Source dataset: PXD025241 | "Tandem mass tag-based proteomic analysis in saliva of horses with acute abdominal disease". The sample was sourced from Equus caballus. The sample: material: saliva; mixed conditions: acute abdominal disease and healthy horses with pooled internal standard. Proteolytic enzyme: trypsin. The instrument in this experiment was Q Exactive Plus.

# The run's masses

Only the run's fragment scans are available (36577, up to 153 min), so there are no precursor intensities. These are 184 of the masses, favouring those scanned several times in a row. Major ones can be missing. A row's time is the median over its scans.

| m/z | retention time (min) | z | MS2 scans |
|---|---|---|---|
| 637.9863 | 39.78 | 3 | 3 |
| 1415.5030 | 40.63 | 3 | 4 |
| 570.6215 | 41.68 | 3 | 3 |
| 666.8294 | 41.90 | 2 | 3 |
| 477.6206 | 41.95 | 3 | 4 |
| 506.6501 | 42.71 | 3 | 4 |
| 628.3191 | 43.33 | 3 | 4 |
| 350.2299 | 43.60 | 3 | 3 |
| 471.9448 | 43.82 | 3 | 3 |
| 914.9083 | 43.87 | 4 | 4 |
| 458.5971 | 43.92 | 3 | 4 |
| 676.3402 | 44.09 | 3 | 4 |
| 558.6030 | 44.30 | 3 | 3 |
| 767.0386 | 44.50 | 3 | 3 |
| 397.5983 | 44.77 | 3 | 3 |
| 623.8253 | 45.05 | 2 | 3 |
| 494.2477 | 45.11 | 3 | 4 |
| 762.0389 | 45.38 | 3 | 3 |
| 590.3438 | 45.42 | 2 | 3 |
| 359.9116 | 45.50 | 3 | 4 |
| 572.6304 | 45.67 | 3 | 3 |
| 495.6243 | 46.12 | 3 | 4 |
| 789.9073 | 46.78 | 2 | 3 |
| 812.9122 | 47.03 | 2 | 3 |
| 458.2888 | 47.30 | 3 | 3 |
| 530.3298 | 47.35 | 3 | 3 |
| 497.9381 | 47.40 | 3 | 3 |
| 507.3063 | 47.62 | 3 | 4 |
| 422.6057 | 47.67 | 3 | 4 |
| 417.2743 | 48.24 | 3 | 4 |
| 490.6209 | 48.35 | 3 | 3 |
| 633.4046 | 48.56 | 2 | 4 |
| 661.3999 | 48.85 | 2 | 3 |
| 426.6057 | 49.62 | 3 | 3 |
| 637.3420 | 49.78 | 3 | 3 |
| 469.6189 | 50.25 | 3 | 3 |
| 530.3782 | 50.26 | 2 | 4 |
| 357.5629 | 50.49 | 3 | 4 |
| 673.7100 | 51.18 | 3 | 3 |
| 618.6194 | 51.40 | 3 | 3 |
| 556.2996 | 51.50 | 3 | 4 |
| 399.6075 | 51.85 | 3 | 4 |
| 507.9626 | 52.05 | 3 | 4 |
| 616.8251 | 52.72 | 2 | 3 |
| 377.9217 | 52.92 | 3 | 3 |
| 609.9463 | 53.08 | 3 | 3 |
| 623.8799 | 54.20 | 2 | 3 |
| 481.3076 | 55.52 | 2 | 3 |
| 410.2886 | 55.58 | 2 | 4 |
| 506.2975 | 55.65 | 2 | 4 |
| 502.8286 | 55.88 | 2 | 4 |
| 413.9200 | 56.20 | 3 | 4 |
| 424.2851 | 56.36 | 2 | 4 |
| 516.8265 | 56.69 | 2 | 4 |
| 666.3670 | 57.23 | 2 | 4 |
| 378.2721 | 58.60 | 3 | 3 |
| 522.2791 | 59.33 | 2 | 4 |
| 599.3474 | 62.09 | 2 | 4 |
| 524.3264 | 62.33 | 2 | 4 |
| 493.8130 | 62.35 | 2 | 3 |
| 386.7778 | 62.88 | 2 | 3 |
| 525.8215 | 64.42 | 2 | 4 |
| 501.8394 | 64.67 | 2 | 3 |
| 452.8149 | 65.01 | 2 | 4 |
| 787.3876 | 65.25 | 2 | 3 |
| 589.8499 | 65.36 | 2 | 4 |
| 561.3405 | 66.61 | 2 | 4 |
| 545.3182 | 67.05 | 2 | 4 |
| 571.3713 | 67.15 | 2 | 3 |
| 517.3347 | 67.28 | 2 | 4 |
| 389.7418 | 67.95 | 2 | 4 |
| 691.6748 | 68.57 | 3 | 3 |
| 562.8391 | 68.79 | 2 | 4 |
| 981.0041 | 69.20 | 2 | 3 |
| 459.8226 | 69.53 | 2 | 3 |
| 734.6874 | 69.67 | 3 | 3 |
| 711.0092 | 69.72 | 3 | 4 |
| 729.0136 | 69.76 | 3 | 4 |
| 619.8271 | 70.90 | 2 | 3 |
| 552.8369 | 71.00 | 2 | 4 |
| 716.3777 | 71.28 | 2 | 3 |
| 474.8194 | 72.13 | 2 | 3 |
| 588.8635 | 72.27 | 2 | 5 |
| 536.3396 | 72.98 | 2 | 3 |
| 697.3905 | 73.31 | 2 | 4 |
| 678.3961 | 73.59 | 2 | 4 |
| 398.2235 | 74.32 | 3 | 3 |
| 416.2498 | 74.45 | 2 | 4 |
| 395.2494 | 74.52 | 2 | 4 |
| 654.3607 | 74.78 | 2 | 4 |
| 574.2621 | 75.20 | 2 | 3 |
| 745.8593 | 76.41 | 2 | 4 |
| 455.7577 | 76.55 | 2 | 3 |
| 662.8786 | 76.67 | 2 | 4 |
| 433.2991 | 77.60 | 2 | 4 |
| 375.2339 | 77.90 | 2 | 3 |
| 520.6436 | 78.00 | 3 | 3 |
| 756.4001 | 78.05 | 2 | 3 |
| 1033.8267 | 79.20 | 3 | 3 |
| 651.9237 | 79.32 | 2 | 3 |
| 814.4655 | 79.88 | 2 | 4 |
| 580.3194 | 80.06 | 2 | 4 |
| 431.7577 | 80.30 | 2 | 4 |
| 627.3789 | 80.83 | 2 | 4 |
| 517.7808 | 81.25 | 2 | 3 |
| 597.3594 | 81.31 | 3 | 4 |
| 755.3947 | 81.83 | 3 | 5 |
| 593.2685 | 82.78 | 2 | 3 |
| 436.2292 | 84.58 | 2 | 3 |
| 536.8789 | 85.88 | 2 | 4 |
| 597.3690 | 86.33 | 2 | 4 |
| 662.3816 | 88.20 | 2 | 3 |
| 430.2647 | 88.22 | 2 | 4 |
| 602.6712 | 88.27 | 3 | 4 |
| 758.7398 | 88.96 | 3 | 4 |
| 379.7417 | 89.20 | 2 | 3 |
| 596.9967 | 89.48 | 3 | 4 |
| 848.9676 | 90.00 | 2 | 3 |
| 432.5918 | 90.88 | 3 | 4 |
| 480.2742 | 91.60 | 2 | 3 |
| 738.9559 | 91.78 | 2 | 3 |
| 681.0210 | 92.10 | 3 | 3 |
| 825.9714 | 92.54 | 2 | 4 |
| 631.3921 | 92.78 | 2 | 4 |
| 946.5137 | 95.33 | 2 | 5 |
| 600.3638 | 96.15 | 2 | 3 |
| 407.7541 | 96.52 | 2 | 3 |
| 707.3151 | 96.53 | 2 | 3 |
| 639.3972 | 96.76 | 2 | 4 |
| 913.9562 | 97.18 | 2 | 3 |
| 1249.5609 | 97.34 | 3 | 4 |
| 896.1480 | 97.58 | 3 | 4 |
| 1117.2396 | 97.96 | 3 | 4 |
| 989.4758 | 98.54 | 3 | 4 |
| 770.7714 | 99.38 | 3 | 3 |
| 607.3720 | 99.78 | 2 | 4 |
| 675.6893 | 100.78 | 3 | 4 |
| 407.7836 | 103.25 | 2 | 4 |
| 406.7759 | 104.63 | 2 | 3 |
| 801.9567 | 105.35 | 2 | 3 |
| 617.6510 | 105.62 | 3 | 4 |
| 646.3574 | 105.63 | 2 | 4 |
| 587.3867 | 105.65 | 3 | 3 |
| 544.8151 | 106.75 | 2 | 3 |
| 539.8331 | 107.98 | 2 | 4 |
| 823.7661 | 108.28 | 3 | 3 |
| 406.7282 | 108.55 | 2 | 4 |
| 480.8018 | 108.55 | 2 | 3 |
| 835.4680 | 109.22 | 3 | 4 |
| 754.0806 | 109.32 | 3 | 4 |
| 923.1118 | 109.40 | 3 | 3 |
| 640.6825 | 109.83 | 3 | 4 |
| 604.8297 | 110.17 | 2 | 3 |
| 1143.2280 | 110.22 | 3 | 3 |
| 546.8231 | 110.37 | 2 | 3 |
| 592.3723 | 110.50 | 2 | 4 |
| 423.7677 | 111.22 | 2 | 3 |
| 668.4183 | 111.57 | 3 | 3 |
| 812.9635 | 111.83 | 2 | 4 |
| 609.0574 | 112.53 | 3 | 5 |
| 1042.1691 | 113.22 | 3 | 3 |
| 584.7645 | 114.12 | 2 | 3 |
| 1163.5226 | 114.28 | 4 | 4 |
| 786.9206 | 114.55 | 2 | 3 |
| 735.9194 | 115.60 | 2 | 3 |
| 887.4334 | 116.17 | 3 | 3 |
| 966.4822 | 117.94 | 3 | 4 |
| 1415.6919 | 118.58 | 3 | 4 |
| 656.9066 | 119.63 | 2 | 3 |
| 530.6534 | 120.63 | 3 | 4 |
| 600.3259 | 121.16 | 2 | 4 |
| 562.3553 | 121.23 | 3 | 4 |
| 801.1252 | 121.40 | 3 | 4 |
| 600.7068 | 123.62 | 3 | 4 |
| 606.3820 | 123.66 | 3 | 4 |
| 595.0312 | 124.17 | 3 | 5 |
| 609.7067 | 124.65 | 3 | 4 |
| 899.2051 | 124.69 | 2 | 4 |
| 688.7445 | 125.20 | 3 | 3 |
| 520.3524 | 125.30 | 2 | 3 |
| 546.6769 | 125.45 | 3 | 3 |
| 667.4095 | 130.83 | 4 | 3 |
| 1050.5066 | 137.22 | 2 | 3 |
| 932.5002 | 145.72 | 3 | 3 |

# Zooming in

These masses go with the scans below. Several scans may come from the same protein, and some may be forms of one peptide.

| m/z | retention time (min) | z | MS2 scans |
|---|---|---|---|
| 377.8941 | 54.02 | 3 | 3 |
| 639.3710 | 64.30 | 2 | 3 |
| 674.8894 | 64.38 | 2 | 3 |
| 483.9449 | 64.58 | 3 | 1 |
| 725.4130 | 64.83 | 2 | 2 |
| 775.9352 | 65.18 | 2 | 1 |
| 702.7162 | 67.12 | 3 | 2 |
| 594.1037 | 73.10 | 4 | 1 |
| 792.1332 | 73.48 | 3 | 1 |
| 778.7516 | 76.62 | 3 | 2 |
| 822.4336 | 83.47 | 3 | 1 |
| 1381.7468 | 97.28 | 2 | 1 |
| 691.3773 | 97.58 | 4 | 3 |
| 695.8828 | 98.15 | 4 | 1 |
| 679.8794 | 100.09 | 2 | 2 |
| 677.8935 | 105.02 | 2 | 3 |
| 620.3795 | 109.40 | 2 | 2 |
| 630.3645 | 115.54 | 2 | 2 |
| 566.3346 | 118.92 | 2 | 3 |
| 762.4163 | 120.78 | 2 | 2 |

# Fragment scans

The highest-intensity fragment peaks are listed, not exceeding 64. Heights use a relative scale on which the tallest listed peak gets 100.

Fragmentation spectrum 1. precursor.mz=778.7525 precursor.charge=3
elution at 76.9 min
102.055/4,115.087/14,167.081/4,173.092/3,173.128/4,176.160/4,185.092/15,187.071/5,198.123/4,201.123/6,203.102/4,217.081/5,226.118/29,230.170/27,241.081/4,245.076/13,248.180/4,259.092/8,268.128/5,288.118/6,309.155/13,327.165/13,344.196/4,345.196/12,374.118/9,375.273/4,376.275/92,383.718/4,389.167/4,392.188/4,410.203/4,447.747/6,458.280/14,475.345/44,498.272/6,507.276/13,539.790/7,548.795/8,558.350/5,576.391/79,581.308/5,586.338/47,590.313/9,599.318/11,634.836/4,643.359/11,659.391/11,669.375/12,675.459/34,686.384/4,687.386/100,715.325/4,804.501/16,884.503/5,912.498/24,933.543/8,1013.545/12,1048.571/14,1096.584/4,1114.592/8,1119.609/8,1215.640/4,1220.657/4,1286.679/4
Fragment ions:
- 376.275: y1
- 475.345: y2
- 576.391: y3
- 675.459: y4
- 804.501: y5
- 933.543: y6
- 1048.571: y7
- 1119.609: y8
- 1220.657: y9
- 345.196: b1
- 458.280: b2
- 586.338: b3
- 687.386: b4
- 912.498: b6
- 1013.545: b7
- 1114.592: b8
- 1215.640: b9
- 1286.679: b10
- 669.375: b4-H2O
- 1096.584: b8-H2O
- 659.391: a4
- 884.503: a6
- 173.092: internal TA
- 173.128: internal VT-CO
- 185.092: internal TT-H2O
- 187.071: internal AD
- 198.123: internal PQ-CO
- 201.123: internal VT
- 203.102: internal TT
- 217.081: internal DE-CO
- 226.118: internal PQ
- 241.081: internal EE-H2O
- 245.076: internal DE
- 259.092: internal EE
- 288.118: internal TAD
- 309.155: internal QTP-H2O
- 327.165: internal QTP
- 374.118: internal DEE
- 389.167: internal TTAD
- 102.055: immonium E
- 230.170: intact tag
Call: [TMT6plex]-DLQTPQTTTADEEVTVK[TMT6plex]
Probability correct: 0.99
Protein: Prolactin-inducible protein homolog (PIP, F6V6R7)

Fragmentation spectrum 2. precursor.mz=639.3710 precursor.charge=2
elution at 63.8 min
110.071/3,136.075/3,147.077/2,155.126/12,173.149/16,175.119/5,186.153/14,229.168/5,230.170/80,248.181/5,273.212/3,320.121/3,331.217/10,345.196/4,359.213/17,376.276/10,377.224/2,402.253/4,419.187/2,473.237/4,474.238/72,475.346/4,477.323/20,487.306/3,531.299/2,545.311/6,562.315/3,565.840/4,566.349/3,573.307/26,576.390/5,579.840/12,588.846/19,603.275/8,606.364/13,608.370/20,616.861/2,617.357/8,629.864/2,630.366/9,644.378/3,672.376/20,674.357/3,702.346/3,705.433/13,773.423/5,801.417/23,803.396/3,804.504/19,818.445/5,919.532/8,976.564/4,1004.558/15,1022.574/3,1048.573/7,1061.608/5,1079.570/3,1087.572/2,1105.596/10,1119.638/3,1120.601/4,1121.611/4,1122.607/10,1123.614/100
Compared with scan 1, this peptide measures about 1056.51 Da lighter. Recurring here: that scan's b1, y1, y2, y3 and y5.
Fragment ions:
- 376.276: y1
- 475.346: y2
- 576.390: y3
- 804.504: y5
- 345.196: b1
- 474.238: b2
- 603.275: b3
- 702.346: b4
- 803.396: b5
- 674.357: a4
- 630.366: prec-H2O++
- 230.170: intact tag
Call: [TMT6plex]-DEEVTVK[TMT6plex]
Probability correct: 0.98
Protein: Prolactin-inducible protein homolog (PIP, F6V6R7)

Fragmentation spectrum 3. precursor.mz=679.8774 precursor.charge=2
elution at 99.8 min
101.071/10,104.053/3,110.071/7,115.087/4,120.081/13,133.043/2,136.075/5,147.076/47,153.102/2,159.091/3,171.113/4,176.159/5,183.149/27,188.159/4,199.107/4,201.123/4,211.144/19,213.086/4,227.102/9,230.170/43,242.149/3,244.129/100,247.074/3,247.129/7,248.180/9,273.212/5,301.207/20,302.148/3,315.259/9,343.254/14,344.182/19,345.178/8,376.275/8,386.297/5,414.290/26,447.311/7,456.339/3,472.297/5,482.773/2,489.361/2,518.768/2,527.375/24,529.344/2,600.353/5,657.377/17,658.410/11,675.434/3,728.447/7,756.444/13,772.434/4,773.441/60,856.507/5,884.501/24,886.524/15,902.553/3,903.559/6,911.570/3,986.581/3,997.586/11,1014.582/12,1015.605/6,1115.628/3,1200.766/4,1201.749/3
Fragment ions:
- 147.076: y1
- 244.129: y2
- 345.178: y3
- 301.207: b1
- 414.290: b2
- 527.375: b3
- 658.410: b4
- 773.441: b5
- 886.524: b6
- 1014.582: b7
- 1115.628: b8
- 227.102: y2-NH3
- 273.212: a1
- 386.297: a2
- 986.581: a7
- 171.113: internal TP-CO
- 199.107: internal TP
- 242.149: internal LQ
- 247.074: internal MD
- 101.071: immonium Q
- 104.053: immonium M
- 230.170: intact tag
Call: [TMT6plex]-AIIMDLQTPQ
Probability correct: 0.90
Protein: Prolactin-inducible protein homolog (PIP, F6V6R7)

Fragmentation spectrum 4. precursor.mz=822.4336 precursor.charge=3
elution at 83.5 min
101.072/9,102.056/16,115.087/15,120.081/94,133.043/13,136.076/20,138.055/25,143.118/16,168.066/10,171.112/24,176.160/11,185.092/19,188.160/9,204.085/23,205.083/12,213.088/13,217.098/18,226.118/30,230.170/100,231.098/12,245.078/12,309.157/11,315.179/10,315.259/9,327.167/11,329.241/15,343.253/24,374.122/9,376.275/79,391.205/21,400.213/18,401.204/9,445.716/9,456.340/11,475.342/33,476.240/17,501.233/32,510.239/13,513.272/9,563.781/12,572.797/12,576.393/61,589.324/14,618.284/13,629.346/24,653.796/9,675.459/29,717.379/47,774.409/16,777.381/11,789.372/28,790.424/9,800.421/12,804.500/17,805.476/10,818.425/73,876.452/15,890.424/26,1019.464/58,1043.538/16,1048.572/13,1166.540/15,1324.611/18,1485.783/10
Against scan 1, the neutral mass is about 131.04 Da heavier. Recurring here: scan 1's y1, y2, y3, y4, y5 and y7. Moved by the same mass: scan 1's b1 to 476.240 (b2 here), b2 to 589.324 (b3 here), b3 to 717.379 (b4 here), b4 to 818.425 (b5 here), b6 to 1043.538 (b7 here).
Fragment ions:
- 376.275: y1
- 475.342: y2
- 576.393: y3
- 675.459: y4
- 804.500: y5
- 1048.572: y7
- 476.240: b2
- 589.324: b3
- 717.379: b4
- 818.425: b5
- 1043.538: b7
- 800.421: b5-H2O
- 309.157: internal QTP-H2O
- 327.167: internal QTP
- 374.122: internal DEE
- 101.072: immonium Q
- 102.056: immonium E
- 230.170: intact tag
Call: [TMT6plex]-MDLQTPQTTTADEEVTVK[TMT6plex]
Probability correct: 0.99
Protein: Prolactin-inducible protein homolog (PIP, F6V6R7)

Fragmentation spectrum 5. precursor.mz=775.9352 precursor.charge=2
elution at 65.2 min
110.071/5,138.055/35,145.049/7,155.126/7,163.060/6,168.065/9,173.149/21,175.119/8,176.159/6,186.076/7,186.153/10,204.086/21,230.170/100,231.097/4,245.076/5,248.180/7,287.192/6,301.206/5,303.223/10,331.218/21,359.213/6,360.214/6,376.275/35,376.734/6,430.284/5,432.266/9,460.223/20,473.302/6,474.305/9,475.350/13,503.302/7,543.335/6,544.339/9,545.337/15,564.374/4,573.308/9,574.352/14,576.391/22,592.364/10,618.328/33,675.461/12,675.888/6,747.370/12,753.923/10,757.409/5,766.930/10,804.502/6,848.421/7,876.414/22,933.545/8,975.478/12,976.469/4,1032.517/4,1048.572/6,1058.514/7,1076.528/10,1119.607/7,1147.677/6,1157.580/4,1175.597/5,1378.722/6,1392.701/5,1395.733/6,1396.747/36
Compared with scan 2, this peptide measures about 273.13 Da heavier. The peaks in common include that scan's y1, y3 and y5. Shifted by that mass: scan 2's b1 to 618.328 (b4 here), b2 to 747.370 (b5 here), b3 to 876.414 (b6 here), b4 to 975.478 (b7 here), b5 to 1076.528 (b8 here).
Fragment ions:
- 376.275: y1
- 576.391: y3
- 675.461: y4
- 804.502: y5
- 933.545: y6
- 1048.572: y7
- 1119.607: y8
- 331.218: b1
- 432.266: b2
- 503.302: b3
- 618.328: b4
- 747.370: b5
- 876.414: b6
- 975.478: b7
- 1076.528: b8
- 1175.597: b9
- 1058.514: b8-H2O
- 1157.580: b9-H2O
- 303.223: a1
- 848.421: a6
- 766.930: prec-H2O++
- 230.170: intact tag
Call: [TMT6plex]-TTADEEVTVK[TMT6plex]
Probability correct: 0.99
Protein: Prolactin-inducible protein homolog (PIP, F6V6R7)

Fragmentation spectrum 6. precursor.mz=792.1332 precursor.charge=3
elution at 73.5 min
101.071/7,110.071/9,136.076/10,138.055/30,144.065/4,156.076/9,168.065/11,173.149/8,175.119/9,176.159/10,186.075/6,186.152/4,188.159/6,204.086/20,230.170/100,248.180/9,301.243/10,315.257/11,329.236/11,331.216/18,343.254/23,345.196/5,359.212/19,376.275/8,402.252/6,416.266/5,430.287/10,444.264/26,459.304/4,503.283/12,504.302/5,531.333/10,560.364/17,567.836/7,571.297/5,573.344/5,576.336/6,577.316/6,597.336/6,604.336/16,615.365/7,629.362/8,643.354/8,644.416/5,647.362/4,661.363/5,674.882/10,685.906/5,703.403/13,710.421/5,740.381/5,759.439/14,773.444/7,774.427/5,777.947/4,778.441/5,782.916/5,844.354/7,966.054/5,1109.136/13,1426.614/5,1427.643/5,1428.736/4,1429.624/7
Fragment ions:
- 376.275: y1
- 560.364: y3
- 459.304: y4++
- 966.054: y15++
- 329.236: b1
- 444.264: b2
- 643.354: b5
- 301.243: a1
- 416.266: a2
- 615.365: a5
- 101.071: immonium Q
- 230.170: intact tag
Call: [TMT6plex]-VN[Deamidated]GAAISQGVQTTK[TMT6plex]PSK[TMT6plex]
Probability correct: 0.50
Protein: Immmunoglobulin lambda light chain variable region (IGL, A0A0A1E6F3), if the peptide is right

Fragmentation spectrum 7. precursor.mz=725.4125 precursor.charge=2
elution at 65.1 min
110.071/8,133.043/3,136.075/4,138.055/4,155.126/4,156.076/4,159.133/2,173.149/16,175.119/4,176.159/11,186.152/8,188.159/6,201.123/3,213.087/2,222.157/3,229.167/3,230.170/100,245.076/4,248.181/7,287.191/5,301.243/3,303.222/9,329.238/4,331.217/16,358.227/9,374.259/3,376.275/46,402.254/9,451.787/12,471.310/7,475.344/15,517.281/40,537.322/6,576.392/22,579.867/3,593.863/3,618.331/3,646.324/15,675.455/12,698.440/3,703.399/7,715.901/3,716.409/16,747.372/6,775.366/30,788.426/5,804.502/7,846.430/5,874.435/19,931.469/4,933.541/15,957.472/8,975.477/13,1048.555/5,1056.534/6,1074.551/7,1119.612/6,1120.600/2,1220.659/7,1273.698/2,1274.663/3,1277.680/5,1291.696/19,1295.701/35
Against scan 5, this peptide measures about 101.05 Da lighter. The peaks in common include scan 5's b1, y1, y3, y4, y5, y6 and y8. Moved by the same mass: scan 5's b3 to 402.254 (b2 here), b4 to 517.281 (b3 here), b5 to 646.324 (b4 here), b6 to 775.366 (b5 here), b7 to 874.435 (b6 here).
Fragment ions:
- 376.275: y1
- 475.344: y2
- 576.392: y3
- 675.455: y4
- 804.502: y5
- 933.541: y6
- 1119.612: y8
- 331.217: b1
- 402.254: b2
- 517.281: b3
- 646.324: b4
- 775.366: b5
- 874.435: b6
- 975.477: b7
- 1074.551: b8
- 957.472: b7-H2O
- 1056.534: b8-H2O
- 303.222: a1
- 374.259: a2
- 618.331: a4
- 747.372: a5
- 716.409: prec-H2O++
- 201.123: internal VT
- 245.076: internal DE
- 230.170: intact tag
Call: [TMT6plex]-TADEEVTVK[TMT6plex]
Probability correct: 0.99
Protein: Prolactin-inducible protein homolog (PIP, F6V6R7)

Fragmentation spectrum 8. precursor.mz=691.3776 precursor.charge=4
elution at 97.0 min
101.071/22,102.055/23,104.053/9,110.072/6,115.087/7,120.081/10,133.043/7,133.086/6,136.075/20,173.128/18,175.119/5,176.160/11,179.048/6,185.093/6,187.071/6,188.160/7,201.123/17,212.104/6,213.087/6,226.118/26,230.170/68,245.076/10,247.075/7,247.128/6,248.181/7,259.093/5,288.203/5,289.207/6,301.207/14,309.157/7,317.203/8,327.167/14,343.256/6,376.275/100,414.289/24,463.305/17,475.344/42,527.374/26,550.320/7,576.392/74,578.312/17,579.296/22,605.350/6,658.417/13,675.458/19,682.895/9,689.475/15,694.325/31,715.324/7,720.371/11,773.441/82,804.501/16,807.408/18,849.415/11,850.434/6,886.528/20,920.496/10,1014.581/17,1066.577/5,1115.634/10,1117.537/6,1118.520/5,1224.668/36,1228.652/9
Relative to scan 4, this peptide measures about 297.20 Da heavier. Shared peaks include that scan's y1, y2, y3, y4 and y5. Moved by the same mass: that scan's b2 to 773.441 (b5 here), b3 to 886.528 (b6 here), b4 to 1014.581 (b7 here), b5 to 1115.634 (b8 here).
Fragment ions:
- 376.275: y1
- 475.344: y2
- 576.392: y3
- 675.458: y4
- 804.501: y5
- 301.207: b1
- 414.289: b2
- 527.374: b3
- 658.417: b4
- 773.441: b5
- 886.528: b6
- 1014.581: b7
- 1115.634: b8
- 173.128: internal VT-CO
- 187.071: internal AD
- 201.123: internal VT
- 226.118: internal PQ
- 245.076: internal DE
- 247.075: internal MD
- 259.093: internal EE
- 309.157: internal QTP-H2O
- 327.167: internal QTP
- 101.071: immonium Q
- 102.055: immonium E
- 104.053: immonium M
- 230.170: intact tag
Call: [TMT6plex]-AIIMDLQTPQTTTADEEVTVK[TMT6plex]
Probability correct: 0.99
Protein: Prolactin-inducible protein homolog (PIP, F6V6R7)

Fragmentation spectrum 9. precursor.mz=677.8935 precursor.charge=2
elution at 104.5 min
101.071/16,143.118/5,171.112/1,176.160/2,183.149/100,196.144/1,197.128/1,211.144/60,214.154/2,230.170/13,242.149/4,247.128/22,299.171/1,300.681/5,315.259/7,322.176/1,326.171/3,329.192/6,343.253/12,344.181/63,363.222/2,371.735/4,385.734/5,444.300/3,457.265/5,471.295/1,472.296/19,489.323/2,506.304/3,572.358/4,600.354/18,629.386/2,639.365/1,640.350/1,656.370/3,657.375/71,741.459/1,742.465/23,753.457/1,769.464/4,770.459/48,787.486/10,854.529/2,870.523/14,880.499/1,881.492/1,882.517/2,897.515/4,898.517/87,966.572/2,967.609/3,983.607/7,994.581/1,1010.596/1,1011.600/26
Fragment ions:
- 247.128: y2
- 344.181: y3
- 457.265: y4
- 343.253: b1
- 472.296: b2
- 600.354: b3
- 657.375: b4
- 770.459: b5
- 898.517: b6
- 1011.600: b7
- 326.171: y3-H2O
- 639.365: b4-H2O
- 640.350: b4-NH3
- 880.499: b6-H2O
- 881.492: b6-NH3
- 994.581: b7-NH3
- 315.259: a1
- 444.300: a2
- 572.358: a3
- 742.465: a5
- 870.523: a6
- 983.607: a7
- 143.118: internal GI-CO
- 171.112: internal GI
- 183.149: internal LP-CO
- 211.144: internal LP
- 214.154: internal IQ-CO
- 242.149: internal IQ
- 299.171: internal QGI
- 101.071: immonium Q
- 230.170: intact tag
Call: [TMT6plex]-LEQGIQLPLD
Probability correct: 0.99
Protein: Parotid secretory protein (Q0PMN3)

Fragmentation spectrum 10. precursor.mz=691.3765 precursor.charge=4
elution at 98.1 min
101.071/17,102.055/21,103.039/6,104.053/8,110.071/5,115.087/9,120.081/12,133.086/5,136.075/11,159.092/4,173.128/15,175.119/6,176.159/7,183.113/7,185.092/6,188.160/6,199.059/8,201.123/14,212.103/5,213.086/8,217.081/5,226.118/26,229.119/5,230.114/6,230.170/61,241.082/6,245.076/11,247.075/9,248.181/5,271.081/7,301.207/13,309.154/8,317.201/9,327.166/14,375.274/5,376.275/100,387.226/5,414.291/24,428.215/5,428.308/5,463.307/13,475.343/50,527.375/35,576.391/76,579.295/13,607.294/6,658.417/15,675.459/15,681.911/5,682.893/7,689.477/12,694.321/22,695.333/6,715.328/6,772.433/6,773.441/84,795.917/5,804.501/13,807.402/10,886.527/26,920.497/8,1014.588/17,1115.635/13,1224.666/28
Same precursor as scan 8. The peaks in common include scan 8's b6, b7, b8, y1, y2, y3, y4 and y5.
Fragment ions:
- 376.275: y1
- 475.343: y2
- 576.391: y3
- 675.459: y4
- 804.501: y5
- 301.207: b1
- 414.291: b2
- 527.375: b3
- 658.417: b4
- 773.441: b5
- 886.527: b6
- 1014.588: b7
- 1115.635: b8
- 173.128: internal VT-CO
- 183.113: internal VT-H2O
- 201.123: internal VT
- 212.103: internal QT-H2O
- 217.081: internal DE-CO
- 226.118: internal PQ
- 229.119: internal DL
- 230.114: internal QT
- 245.076: internal DE
- 247.075: internal MD
- 309.154: internal QTP-H2O
- 327.166: internal QTP
- 428.215: internal TPQT
- 101.071: immonium Q
- 102.055: immonium E
- 104.053: immonium M
- 230.170: intact tag
Call: [TMT6plex]-AIIMDLQTPQTTTADEEVTVK[TMT6plex]
Probability correct: 0.99
Protein: Prolactin-inducible protein homolog (PIP, F6V6R7)

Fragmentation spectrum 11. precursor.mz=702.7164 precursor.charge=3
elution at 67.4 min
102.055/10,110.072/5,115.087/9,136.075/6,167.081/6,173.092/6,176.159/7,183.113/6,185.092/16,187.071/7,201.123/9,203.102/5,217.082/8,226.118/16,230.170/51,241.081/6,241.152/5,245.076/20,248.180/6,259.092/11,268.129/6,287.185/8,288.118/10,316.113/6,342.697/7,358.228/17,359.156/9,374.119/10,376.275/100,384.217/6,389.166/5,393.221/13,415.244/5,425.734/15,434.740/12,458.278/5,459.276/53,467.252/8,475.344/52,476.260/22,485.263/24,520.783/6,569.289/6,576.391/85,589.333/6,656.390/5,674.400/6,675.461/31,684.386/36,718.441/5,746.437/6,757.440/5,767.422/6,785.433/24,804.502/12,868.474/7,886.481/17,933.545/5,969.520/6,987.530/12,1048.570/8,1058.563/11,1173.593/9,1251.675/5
Compared with scan 1, this peptide measures about 228.11 Da lighter. Shared peaks include that scan's y1, y2, y3, y4, y5, y6 and y7. Shifted by that mass: that scan's b3 to 358.228 (b1 here), b4 to 459.276 (b2 here), b6 to 684.386 (b4 here), b7 to 785.433 (b5 here), b8 to 886.481 (b6 here).
Fragment ions:
- 376.275: y1
- 475.344: y2
- 576.391: y3
- 675.461: y4
- 804.502: y5
- 933.545: y6
- 1048.570: y7
- 358.228: b1
- 459.276: b2
- 684.386: b4
- 785.433: b5
- 886.481: b6
- 987.530: b7
- 1058.563: b8
- 1173.593: b9
- 767.422: b5-H2O
- 868.474: b6-H2O
- 969.520: b7-H2O
- 656.390: a4
- 757.440: a5
- 173.092: internal TA
- 183.113: internal VT-H2O
- 185.092: internal TT-H2O
- 187.071: internal AD
- 201.123: internal VT
- 203.102: internal TT
- 217.082: internal DE-CO
- 226.118: internal PQ
- 241.081: internal EE-H2O
- 245.076: internal DE
- 259.092: internal EE
- 288.118: internal TAD
- 316.113: internal ADE
- 374.119: internal DEE
- 389.166: internal TTAD
- 102.055: immonium E
- 230.170: intact tag
Call: [TMT6plex]-QTPQTTTADEEVTVK[TMT6plex]
Probability correct: 0.99
Protein: Prolactin-inducible protein homolog (PIP, F6V6R7)

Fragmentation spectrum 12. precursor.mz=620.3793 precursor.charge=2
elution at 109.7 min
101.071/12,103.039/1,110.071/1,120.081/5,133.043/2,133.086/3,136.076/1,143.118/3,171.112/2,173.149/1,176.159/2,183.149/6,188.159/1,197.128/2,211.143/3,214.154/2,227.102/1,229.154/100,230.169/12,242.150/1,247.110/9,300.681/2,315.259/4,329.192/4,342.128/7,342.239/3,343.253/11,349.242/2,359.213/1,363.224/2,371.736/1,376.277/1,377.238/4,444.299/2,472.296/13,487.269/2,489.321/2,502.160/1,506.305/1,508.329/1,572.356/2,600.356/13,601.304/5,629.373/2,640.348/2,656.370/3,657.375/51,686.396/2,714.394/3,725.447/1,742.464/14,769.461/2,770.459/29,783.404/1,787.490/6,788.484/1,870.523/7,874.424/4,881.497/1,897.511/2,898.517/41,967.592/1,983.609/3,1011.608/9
Relative to scan 9, this peptide measures about 115.03 Da lighter. The peaks in common include scan 9's b1, b2, b3, b4, b5, b6 and b7. Shifted by that mass: that scan's y3 to 229.154 (y2 here), y4 to 342.239 (y3 here).
Fragment ions:
- 229.154: y2
- 342.239: y3
- 897.511: y8
- 343.253: b1
- 472.296: b2
- 600.356: b3
- 657.375: b4
- 770.459: b5
- 898.517: b6
- 1011.608: b7
- 211.143: y2-H2O
- 640.348: b4-NH3
- 881.497: b6-NH3
- 315.259: a1
- 444.299: a2
- 572.356: a3
- 742.464: a5
- 870.523: a6
- 983.609: a7
- 143.118: internal GI-CO
- 171.112: internal GI
- 214.154: internal IQ-CO
- 242.150: internal IQ
- 101.071: immonium Q
- 230.169: intact tag
Call: [TMT6plex]-LEQGIQLPL
Probability correct: 0.99
Protein: Parotid secretory protein (Q0PMN3)

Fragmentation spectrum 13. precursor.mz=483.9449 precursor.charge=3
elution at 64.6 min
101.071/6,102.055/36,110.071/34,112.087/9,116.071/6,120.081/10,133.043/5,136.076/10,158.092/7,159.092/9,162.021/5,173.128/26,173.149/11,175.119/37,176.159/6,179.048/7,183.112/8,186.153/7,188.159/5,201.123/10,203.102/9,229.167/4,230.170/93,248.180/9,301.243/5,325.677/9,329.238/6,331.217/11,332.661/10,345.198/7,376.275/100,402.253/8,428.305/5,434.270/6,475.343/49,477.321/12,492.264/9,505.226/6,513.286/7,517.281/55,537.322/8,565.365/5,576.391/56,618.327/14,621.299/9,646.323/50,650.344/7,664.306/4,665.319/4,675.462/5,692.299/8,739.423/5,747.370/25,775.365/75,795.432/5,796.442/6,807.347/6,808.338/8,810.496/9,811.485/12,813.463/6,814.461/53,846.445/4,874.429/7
The same neutral mass as scan 7, in a different charge state. Shared peaks include scan 7's b3, b4, b5, b6, y1, y2, y3 and y4.
Fragment ions:
- 376.275: y1
- 475.343: y2
- 576.391: y3
- 675.462: y4
- 331.217: b1
- 402.253: b2
- 517.281: b3
- 646.323: b4
- 775.365: b5
- 874.429: b6
- 618.327: a4
- 747.370: a5
- 846.445: a6
- 102.055: immonium E
- 230.170: intact tag
Call: [TMT6plex]-TADEEVTVK[TMT6plex]
Probability correct: 0.99
Protein: Prolactin-inducible protein homolog (PIP, F6V6R7)

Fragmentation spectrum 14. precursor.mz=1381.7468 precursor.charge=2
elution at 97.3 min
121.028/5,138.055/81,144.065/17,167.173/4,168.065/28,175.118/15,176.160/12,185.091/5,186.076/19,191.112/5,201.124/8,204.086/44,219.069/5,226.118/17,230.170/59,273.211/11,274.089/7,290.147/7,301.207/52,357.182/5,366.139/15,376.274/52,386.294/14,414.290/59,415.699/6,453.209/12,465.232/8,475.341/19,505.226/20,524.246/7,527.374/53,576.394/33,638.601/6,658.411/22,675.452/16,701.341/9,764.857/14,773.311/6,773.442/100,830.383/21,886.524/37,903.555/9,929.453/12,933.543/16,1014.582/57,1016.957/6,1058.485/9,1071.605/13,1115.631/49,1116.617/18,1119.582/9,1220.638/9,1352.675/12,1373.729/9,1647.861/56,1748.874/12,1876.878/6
Same neutral mass as scan 10, at another charge. Recurring here: scan 10's b5, b6, b7, b8, y1, y2, y3 and y4.
Fragment ions:
- 376.274: y1
- 475.341: y2
- 576.394: y3
- 675.452: y4
- 933.543: y6
- 1647.861: y13
- 301.207: b1
- 414.290: b2
- 527.374: b3
- 658.411: b4
- 773.442: b5
- 886.524: b6
- 1014.582: b7
- 1115.631: b8
- 273.211: a1
- 386.294: a2
- 201.124: internal VT
- 226.118: internal PQ
- 230.170: intact tag
Call: [TMT6plex]-AIIMDLQTPQTTTADEEVTVK[TMT6plex]
Probability correct: 0.99
Protein: Prolactin-inducible protein homolog (PIP, F6V6R7)

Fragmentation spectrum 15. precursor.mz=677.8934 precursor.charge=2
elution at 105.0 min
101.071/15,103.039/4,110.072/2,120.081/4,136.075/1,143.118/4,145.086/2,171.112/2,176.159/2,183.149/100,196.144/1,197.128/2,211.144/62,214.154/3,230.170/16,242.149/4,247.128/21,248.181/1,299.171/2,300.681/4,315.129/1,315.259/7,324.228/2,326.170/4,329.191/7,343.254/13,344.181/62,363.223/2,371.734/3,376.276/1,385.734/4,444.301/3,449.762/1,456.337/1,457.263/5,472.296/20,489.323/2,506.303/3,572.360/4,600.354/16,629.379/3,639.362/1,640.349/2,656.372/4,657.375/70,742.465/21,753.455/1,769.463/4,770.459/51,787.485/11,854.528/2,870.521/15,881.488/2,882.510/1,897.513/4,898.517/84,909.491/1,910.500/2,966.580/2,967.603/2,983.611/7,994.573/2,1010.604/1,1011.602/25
Same precursor as scan 9. The peaks in common include that scan's b3, b4, b5, b6, b7, y2, y3 and y4.
Fragment ions:
- 247.128: y2
- 344.181: y3
- 457.263: y4
- 343.254: b1
- 472.296: b2
- 600.354: b3
- 657.375: b4
- 770.459: b5
- 898.517: b6
- 1011.602: b7
- 326.170: y3-H2O
- 639.362: b4-H2O
- 640.349: b4-NH3
- 881.488: b6-NH3
- 994.573: b7-NH3
- 315.259: a1
- 444.301: a2
- 572.360: a3
- 629.379: a4
- 742.465: a5
- 870.521: a6
- 983.611: a7
- 143.118: internal GI-CO
- 171.112: internal GI
- 183.149: internal LP-CO
- 211.144: internal LP
- 214.154: internal IQ-CO
- 242.149: internal IQ
- 299.171: internal QGI
- 315.129: internal EQG
- 324.228: internal LPL
- 101.071: immonium Q
- 230.170: intact tag
Call: [TMT6plex]-LEQGIQLPLD
Probability correct: 0.99
Protein: Parotid secretory protein (Q0PMN3)

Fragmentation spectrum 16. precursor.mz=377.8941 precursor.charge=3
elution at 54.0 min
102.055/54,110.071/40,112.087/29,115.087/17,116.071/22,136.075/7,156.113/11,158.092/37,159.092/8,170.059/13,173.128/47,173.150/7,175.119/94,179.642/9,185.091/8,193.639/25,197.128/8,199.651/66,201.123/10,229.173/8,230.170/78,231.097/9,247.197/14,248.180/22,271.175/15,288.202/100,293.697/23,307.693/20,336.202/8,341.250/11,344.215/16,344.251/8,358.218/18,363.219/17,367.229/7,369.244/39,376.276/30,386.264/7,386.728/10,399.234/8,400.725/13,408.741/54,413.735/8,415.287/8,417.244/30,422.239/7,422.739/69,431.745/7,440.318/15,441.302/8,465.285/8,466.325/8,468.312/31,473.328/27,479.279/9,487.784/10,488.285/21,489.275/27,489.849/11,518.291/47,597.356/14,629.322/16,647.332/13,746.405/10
Fragment ions:
- 175.119: y1
- 288.202: y2
- 417.244: y3
- 518.291: y4
- 647.332: y5
- 746.405: y6
- 193.639: b1++
- 307.693: b3++
- 358.218: b4++
- 422.739: b5++
- 479.279: b6++
- 158.092: y1-NH3
- 271.175: y2-NH3
- 399.234: y3-H2O
- 629.322: y5-H2O
- 468.312: b2-NH3
- 597.356: b3-NH3
- 413.735: b5-H2O++
- 102.055: immonium E
- 112.087: immonium R-NH3
- 230.170: intact tag
Call: [TMT6plex]-RVETELR
Probability correct: 0.99
Protein: Prolactin-inducible protein homolog (PIP, F6V6R7)

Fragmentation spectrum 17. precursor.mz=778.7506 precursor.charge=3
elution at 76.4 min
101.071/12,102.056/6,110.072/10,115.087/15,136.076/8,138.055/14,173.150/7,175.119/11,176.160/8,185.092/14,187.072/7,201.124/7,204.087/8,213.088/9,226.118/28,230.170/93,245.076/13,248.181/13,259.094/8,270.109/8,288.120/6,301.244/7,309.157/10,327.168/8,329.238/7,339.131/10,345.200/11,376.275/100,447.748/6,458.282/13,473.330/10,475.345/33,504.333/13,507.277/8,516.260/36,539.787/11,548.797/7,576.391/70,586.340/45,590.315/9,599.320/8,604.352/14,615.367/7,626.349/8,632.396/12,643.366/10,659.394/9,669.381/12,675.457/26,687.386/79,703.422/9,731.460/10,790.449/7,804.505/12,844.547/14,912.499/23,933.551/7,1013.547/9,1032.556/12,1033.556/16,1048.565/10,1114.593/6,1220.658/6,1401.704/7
Same precursor as scan 1. The peaks in common include scan 1's y1, y2, y3, y4, y5, y6, y7 and y9.
Fragment ions:
- 376.275: y1
- 475.345: y2
- 576.391: y3
- 675.457: y4
- 804.505: y5
- 933.551: y6
- 1048.565: y7
- 1220.658: y9
- 345.200: b1
- 458.282: b2
- 586.340: b3
- 687.386: b4
- 912.499: b6
- 1013.547: b7
- 1114.593: b8
- 1401.704: b11
- 669.381: b4-H2O
- 659.394: a4
- 187.072: internal AD
- 201.124: internal VT
- 226.118: internal PQ
- 245.076: internal DE
- 259.094: internal EE
- 270.109: internal TAD-H2O
- 288.120: internal TAD
- 309.157: internal QTP-H2O
- 327.168: internal QTP
- 101.071: immonium Q
- 102.056: immonium E
- 230.170: intact tag
Call: [TMT6plex]-DLQTPQTTTADEEVTVK[TMT6plex]
Probability correct: 0.99
Protein: Prolactin-inducible protein homolog (PIP, F6V6R7)

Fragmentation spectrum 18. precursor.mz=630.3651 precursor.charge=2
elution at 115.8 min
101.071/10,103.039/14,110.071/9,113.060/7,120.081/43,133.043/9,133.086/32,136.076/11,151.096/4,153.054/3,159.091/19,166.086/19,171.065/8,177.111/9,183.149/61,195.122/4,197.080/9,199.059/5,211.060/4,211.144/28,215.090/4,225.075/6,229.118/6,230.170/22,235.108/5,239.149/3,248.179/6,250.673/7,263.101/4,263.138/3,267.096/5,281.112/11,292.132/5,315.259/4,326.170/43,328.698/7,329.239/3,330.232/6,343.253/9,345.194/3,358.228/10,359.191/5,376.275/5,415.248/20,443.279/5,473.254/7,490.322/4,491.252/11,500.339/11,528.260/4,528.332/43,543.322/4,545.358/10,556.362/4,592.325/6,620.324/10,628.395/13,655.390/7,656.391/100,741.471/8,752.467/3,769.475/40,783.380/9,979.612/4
Fragment ions:
- 166.086: y1
- 281.112: y2
- 491.252: y4
- 358.228: b1
- 415.248: b2
- 528.332: b3
- 656.391: b4
- 769.475: b5
- 979.612: b7
- 263.101: y2-H2O
- 330.232: a1
- 500.339: a3
- 628.395: a4
- 326.170: internal PLD
- 101.071: immonium Q
- 120.081: immonium F
- 230.170: intact tag
Call: [TMT6plex]-QGIQLPLDF
Probability correct: 0.99
Protein: Parotid secretory protein (Q0PMN3)

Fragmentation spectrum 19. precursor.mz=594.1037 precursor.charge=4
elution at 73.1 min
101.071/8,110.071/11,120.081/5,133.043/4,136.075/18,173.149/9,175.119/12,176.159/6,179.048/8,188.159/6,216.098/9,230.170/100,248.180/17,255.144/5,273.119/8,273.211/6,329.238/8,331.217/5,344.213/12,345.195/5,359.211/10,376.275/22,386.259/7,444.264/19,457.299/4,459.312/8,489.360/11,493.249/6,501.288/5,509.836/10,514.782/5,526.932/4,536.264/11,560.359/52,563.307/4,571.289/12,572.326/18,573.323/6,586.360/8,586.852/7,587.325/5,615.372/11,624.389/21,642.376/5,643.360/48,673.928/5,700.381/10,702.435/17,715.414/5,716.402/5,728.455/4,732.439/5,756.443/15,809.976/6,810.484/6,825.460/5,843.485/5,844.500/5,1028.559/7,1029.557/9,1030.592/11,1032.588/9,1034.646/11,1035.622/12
Fragment ions:
- 376.275: y1
- 560.359: y3
- 459.312: y4++
- 509.836: y5++
- 624.389: y7++
- 673.928: y8++
- 702.435: y9++
- 809.976: y11++
- 329.238: b1
- 642.376: b5
- 825.460: b7-NH3
- 273.119: internal SQG
- 101.071: immonium Q
- 230.170: intact tag
- 810.484: y11++ 13C
Call: [TMT6plex]-VNGAAISQGVQTTK[TMT6plex]PSK[TMT6plex]
Probability correct: 0.90
Protein: Immmunoglobulin lambda light chain variable region (IGL, A0A0A1E6F3)

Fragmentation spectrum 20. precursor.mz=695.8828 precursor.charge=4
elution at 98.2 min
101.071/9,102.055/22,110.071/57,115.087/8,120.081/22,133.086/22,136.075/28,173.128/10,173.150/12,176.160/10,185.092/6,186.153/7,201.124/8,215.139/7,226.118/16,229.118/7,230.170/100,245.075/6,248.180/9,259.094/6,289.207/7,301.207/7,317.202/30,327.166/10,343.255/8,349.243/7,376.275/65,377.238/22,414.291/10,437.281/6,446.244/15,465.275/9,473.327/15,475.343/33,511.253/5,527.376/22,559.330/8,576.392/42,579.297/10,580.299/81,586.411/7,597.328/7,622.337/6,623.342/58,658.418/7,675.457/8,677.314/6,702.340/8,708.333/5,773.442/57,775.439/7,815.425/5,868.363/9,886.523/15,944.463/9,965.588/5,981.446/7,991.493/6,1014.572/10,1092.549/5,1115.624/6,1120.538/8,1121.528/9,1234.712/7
Fragment ions:
- 376.275: y1
- 475.343: y2
- 576.392: y3
- 675.457: y4
- 301.207: b1
- 414.291: b2
- 527.376: b3
- 658.418: b4
- 773.442: b5
- 886.523: b6
- 1014.572: b7
- 1115.624: b8
- 101.071: immonium Q
- 102.055: immonium E
- 230.170: intact tag
Call: [TMT6plex]-AIIMDLQTP[Oxidation]QTTTADEEVTVK[TMT6plex] at M+2
Probability correct: 0.75
Protein: Prolactin-inducible protein homolog (PIP, F6V6R7), if the peptide is right

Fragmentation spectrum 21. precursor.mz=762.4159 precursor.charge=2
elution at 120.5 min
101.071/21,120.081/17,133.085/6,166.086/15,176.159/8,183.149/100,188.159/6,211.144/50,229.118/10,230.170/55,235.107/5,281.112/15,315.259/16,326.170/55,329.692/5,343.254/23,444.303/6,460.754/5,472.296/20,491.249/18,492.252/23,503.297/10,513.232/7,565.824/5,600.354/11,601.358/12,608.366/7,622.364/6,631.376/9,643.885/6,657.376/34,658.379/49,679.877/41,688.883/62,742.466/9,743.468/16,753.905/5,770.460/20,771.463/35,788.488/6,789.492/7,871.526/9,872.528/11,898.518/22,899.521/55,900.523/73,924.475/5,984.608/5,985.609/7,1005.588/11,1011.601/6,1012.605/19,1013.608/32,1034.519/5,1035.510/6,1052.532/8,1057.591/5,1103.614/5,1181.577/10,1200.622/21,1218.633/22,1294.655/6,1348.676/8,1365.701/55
Against scan 9, this peptide measures about 169.04 Da heavier. The peaks in common include scan 9's b1, b2, b3, b4, b5, b6 and b7. Moved by the same mass: scan 9's y3 to 513.232 (y4 here).
Fragment ions:
- 166.086: y1
- 513.232: y4
- 924.475: y8
- 1052.532: y9
- 1181.577: y10
- 343.254: b1
- 472.296: b2
- 600.354: b3
- 657.376: b4
- 770.460: b5
- 898.518: b6
- 1011.601: b7
- 1034.519: y9-H2O
- 1035.510: y9-NH3
- 315.259: a1
- 444.303: a2
- 742.466: a5
- 753.905: prec-NH3++
- 101.071: immonium Q
- 120.081: immonium F
- 230.170: intact tag
Call: [TMT6plex]-LEQGIQLPLDF with a sodium ion in place of a proton (+21.982 Da); the site is not settled
Probability correct: 0.90
Protein: Parotid secretory protein (Q0PMN3)

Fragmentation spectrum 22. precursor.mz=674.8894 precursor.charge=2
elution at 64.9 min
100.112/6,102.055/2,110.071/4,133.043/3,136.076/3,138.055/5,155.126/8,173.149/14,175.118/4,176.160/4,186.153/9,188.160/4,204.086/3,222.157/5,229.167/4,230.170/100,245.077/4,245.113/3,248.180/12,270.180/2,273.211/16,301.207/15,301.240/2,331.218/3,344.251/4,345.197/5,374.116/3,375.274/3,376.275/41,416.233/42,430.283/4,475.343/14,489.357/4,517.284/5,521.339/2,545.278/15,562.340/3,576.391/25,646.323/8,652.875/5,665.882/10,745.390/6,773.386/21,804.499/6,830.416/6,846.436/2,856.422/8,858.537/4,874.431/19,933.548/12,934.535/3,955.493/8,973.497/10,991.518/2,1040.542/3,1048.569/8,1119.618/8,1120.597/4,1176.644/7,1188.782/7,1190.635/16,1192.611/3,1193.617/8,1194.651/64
Against scan 2, the neutral mass is about 71.04 Da heavier. The peaks in common include scan 2's y1, y2, y3 and y5. Moved by the same mass: scan 2's b1 to 416.233 (b2 here), b2 to 545.278 (b3 here), b4 to 773.386 (b5 here), b5 to 874.431 (b6 here).
Fragment ions:
- 376.275: y1
- 475.343: y2
- 576.391: y3
- 804.499: y5
- 933.548: y6
- 1048.569: y7
- 301.207: b1
- 416.233: b2
- 545.278: b3
- 773.386: b5
- 874.431: b6
- 973.497: b7
- 856.422: b6-H2O
- 955.493: b7-H2O
- 273.211: a1
- 517.284: a3
- 745.390: a5
- 846.436: a6
- 665.882: prec-H2O++
- 245.077: internal DE
- 374.116: internal DEE
- 102.055: immonium E
- 230.170: intact tag
Call: [TMT6plex]-ADEEVTVK[TMT6plex]
Probability correct: 0.99
Protein: Prolactin-inducible protein homolog (PIP, F6V6R7)

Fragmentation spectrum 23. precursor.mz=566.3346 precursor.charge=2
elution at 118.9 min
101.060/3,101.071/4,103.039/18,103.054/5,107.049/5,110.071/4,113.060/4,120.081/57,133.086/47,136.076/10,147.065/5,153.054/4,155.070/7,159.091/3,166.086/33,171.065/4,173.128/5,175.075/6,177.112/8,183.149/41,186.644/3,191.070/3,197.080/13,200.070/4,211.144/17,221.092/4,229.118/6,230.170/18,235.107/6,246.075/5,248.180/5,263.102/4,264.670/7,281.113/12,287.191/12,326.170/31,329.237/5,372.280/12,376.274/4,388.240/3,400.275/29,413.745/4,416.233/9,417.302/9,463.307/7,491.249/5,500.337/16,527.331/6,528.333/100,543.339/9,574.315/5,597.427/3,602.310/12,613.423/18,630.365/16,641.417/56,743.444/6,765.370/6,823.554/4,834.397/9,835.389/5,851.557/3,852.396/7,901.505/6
Relative to scan 18, the neutral mass is about 128.06 Da lighter. The peaks in common include scan 18's y1, y2 and y4. Shifted by that mass: that scan's b2 to 287.191 (b1 here), b3 to 400.275 (b2 here), b4 to 528.333 (b3 here), b5 to 641.417 (b4 here), b7 to 851.557 (b6 here).
Fragment ions:
- 166.086: y1
- 281.113: y2
- 491.249: y4
- 287.191: b1
- 400.275: b2
- 528.333: b3
- 641.417: b4
- 851.557: b6
- 263.102: y2-H2O
- 372.280: a2
- 500.337: a3
- 613.423: a4
- 823.554: a6
- 183.149: internal LP-CO
- 211.144: internal LP
- 229.118: internal LD
- 326.170: internal PLD
- 101.071: immonium Q
- 120.081: immonium F
- 230.170: intact tag
Call: [TMT6plex]-GIQLPLDF
Probability correct: 0.98
Protein: Parotid secretory protein (Q0PMN3)

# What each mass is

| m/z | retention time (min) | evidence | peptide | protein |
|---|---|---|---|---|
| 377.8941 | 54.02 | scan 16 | [TMT6plex]-RVETELR | PIP |
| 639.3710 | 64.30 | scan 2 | [TMT6plex]-DEEVTVK[TMT6plex] | PIP |
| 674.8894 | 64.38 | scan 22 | [TMT6plex]-ADEEVTVK[TMT6plex] | PIP |
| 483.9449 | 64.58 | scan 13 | [TMT6plex]-TADEEVTVK[TMT6plex] | PIP |
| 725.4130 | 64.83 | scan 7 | [TMT6plex]-TADEEVTVK[TMT6plex] | PIP |
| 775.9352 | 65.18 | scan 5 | [TMT6plex]-TTADEEVTVK[TMT6plex] | PIP |
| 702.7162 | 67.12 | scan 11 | [TMT6plex]-QTPQTTTADEEVTVK[TMT6plex] | PIP |
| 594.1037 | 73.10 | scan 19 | [TMT6plex]-VNGAAISQGVQTTK[TMT6plex]PSK[TMT6plex] | IGL |
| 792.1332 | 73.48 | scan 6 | [TMT6plex]-VN[Deamidated]GAAISQGVQTTK[TMT6plex]PSK[TMT6plex] (uncertain) | IGL, if the peptide is right |
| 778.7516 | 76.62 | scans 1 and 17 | [TMT6plex]-DLQTPQTTTADEEVTVK[TMT6plex] | PIP |
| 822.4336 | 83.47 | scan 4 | [TMT6plex]-MDLQTPQTTTADEEVTVK[TMT6plex] | PIP |
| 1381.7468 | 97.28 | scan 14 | [TMT6plex]-AIIMDLQTPQTTTADEEVTVK[TMT6plex] | PIP |
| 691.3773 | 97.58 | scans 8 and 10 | [TMT6plex]-AIIMDLQTPQTTTADEEVTVK[TMT6plex] | PIP |
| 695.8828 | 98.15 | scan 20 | [TMT6plex]-AIIMDLQTP[Oxidation]QTTTADEEVTVK[TMT6plex] at M+2 (uncertain) | PIP, if the peptide is right |
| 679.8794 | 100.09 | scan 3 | [TMT6plex]-AIIMDLQTPQ | PIP |
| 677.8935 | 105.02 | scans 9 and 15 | [TMT6plex]-LEQGIQLPLD | Parotid secretory protein (Q0PMN3) |
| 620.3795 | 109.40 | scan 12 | [TMT6plex]-LEQGIQLPL | Parotid secretory protein (Q0PMN3) |
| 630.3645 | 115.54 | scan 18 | [TMT6plex]-QGIQLPLDF | Parotid secretory protein (Q0PMN3) |
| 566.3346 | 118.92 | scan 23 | [TMT6plex]-GIQLPLDF | Parotid secretory protein (Q0PMN3) |
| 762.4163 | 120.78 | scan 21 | [TMT6plex]-LEQGIQLPLDF with a sodium ion in place of a proton (+21.982 Da) (unlocalised) | Parotid secretory protein (Q0PMN3) |

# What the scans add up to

- Scans 1, 2, 3, 4, 5, 7, 8, 10, 11, 13, 14, 16, 17 and 22: 10 peptides of Prolactin-inducible protein homolog (PIP, F6V6R7). These scans cover residues 35-55 and 57-63 of its 146 residues. Scan 20 may belong here too.
- Scans 9, 12, 15, 18, 21 and 23: 5 peptides of Parotid secretory protein (Q0PMN3). These scans cover residues 239-249 of its 249 residues.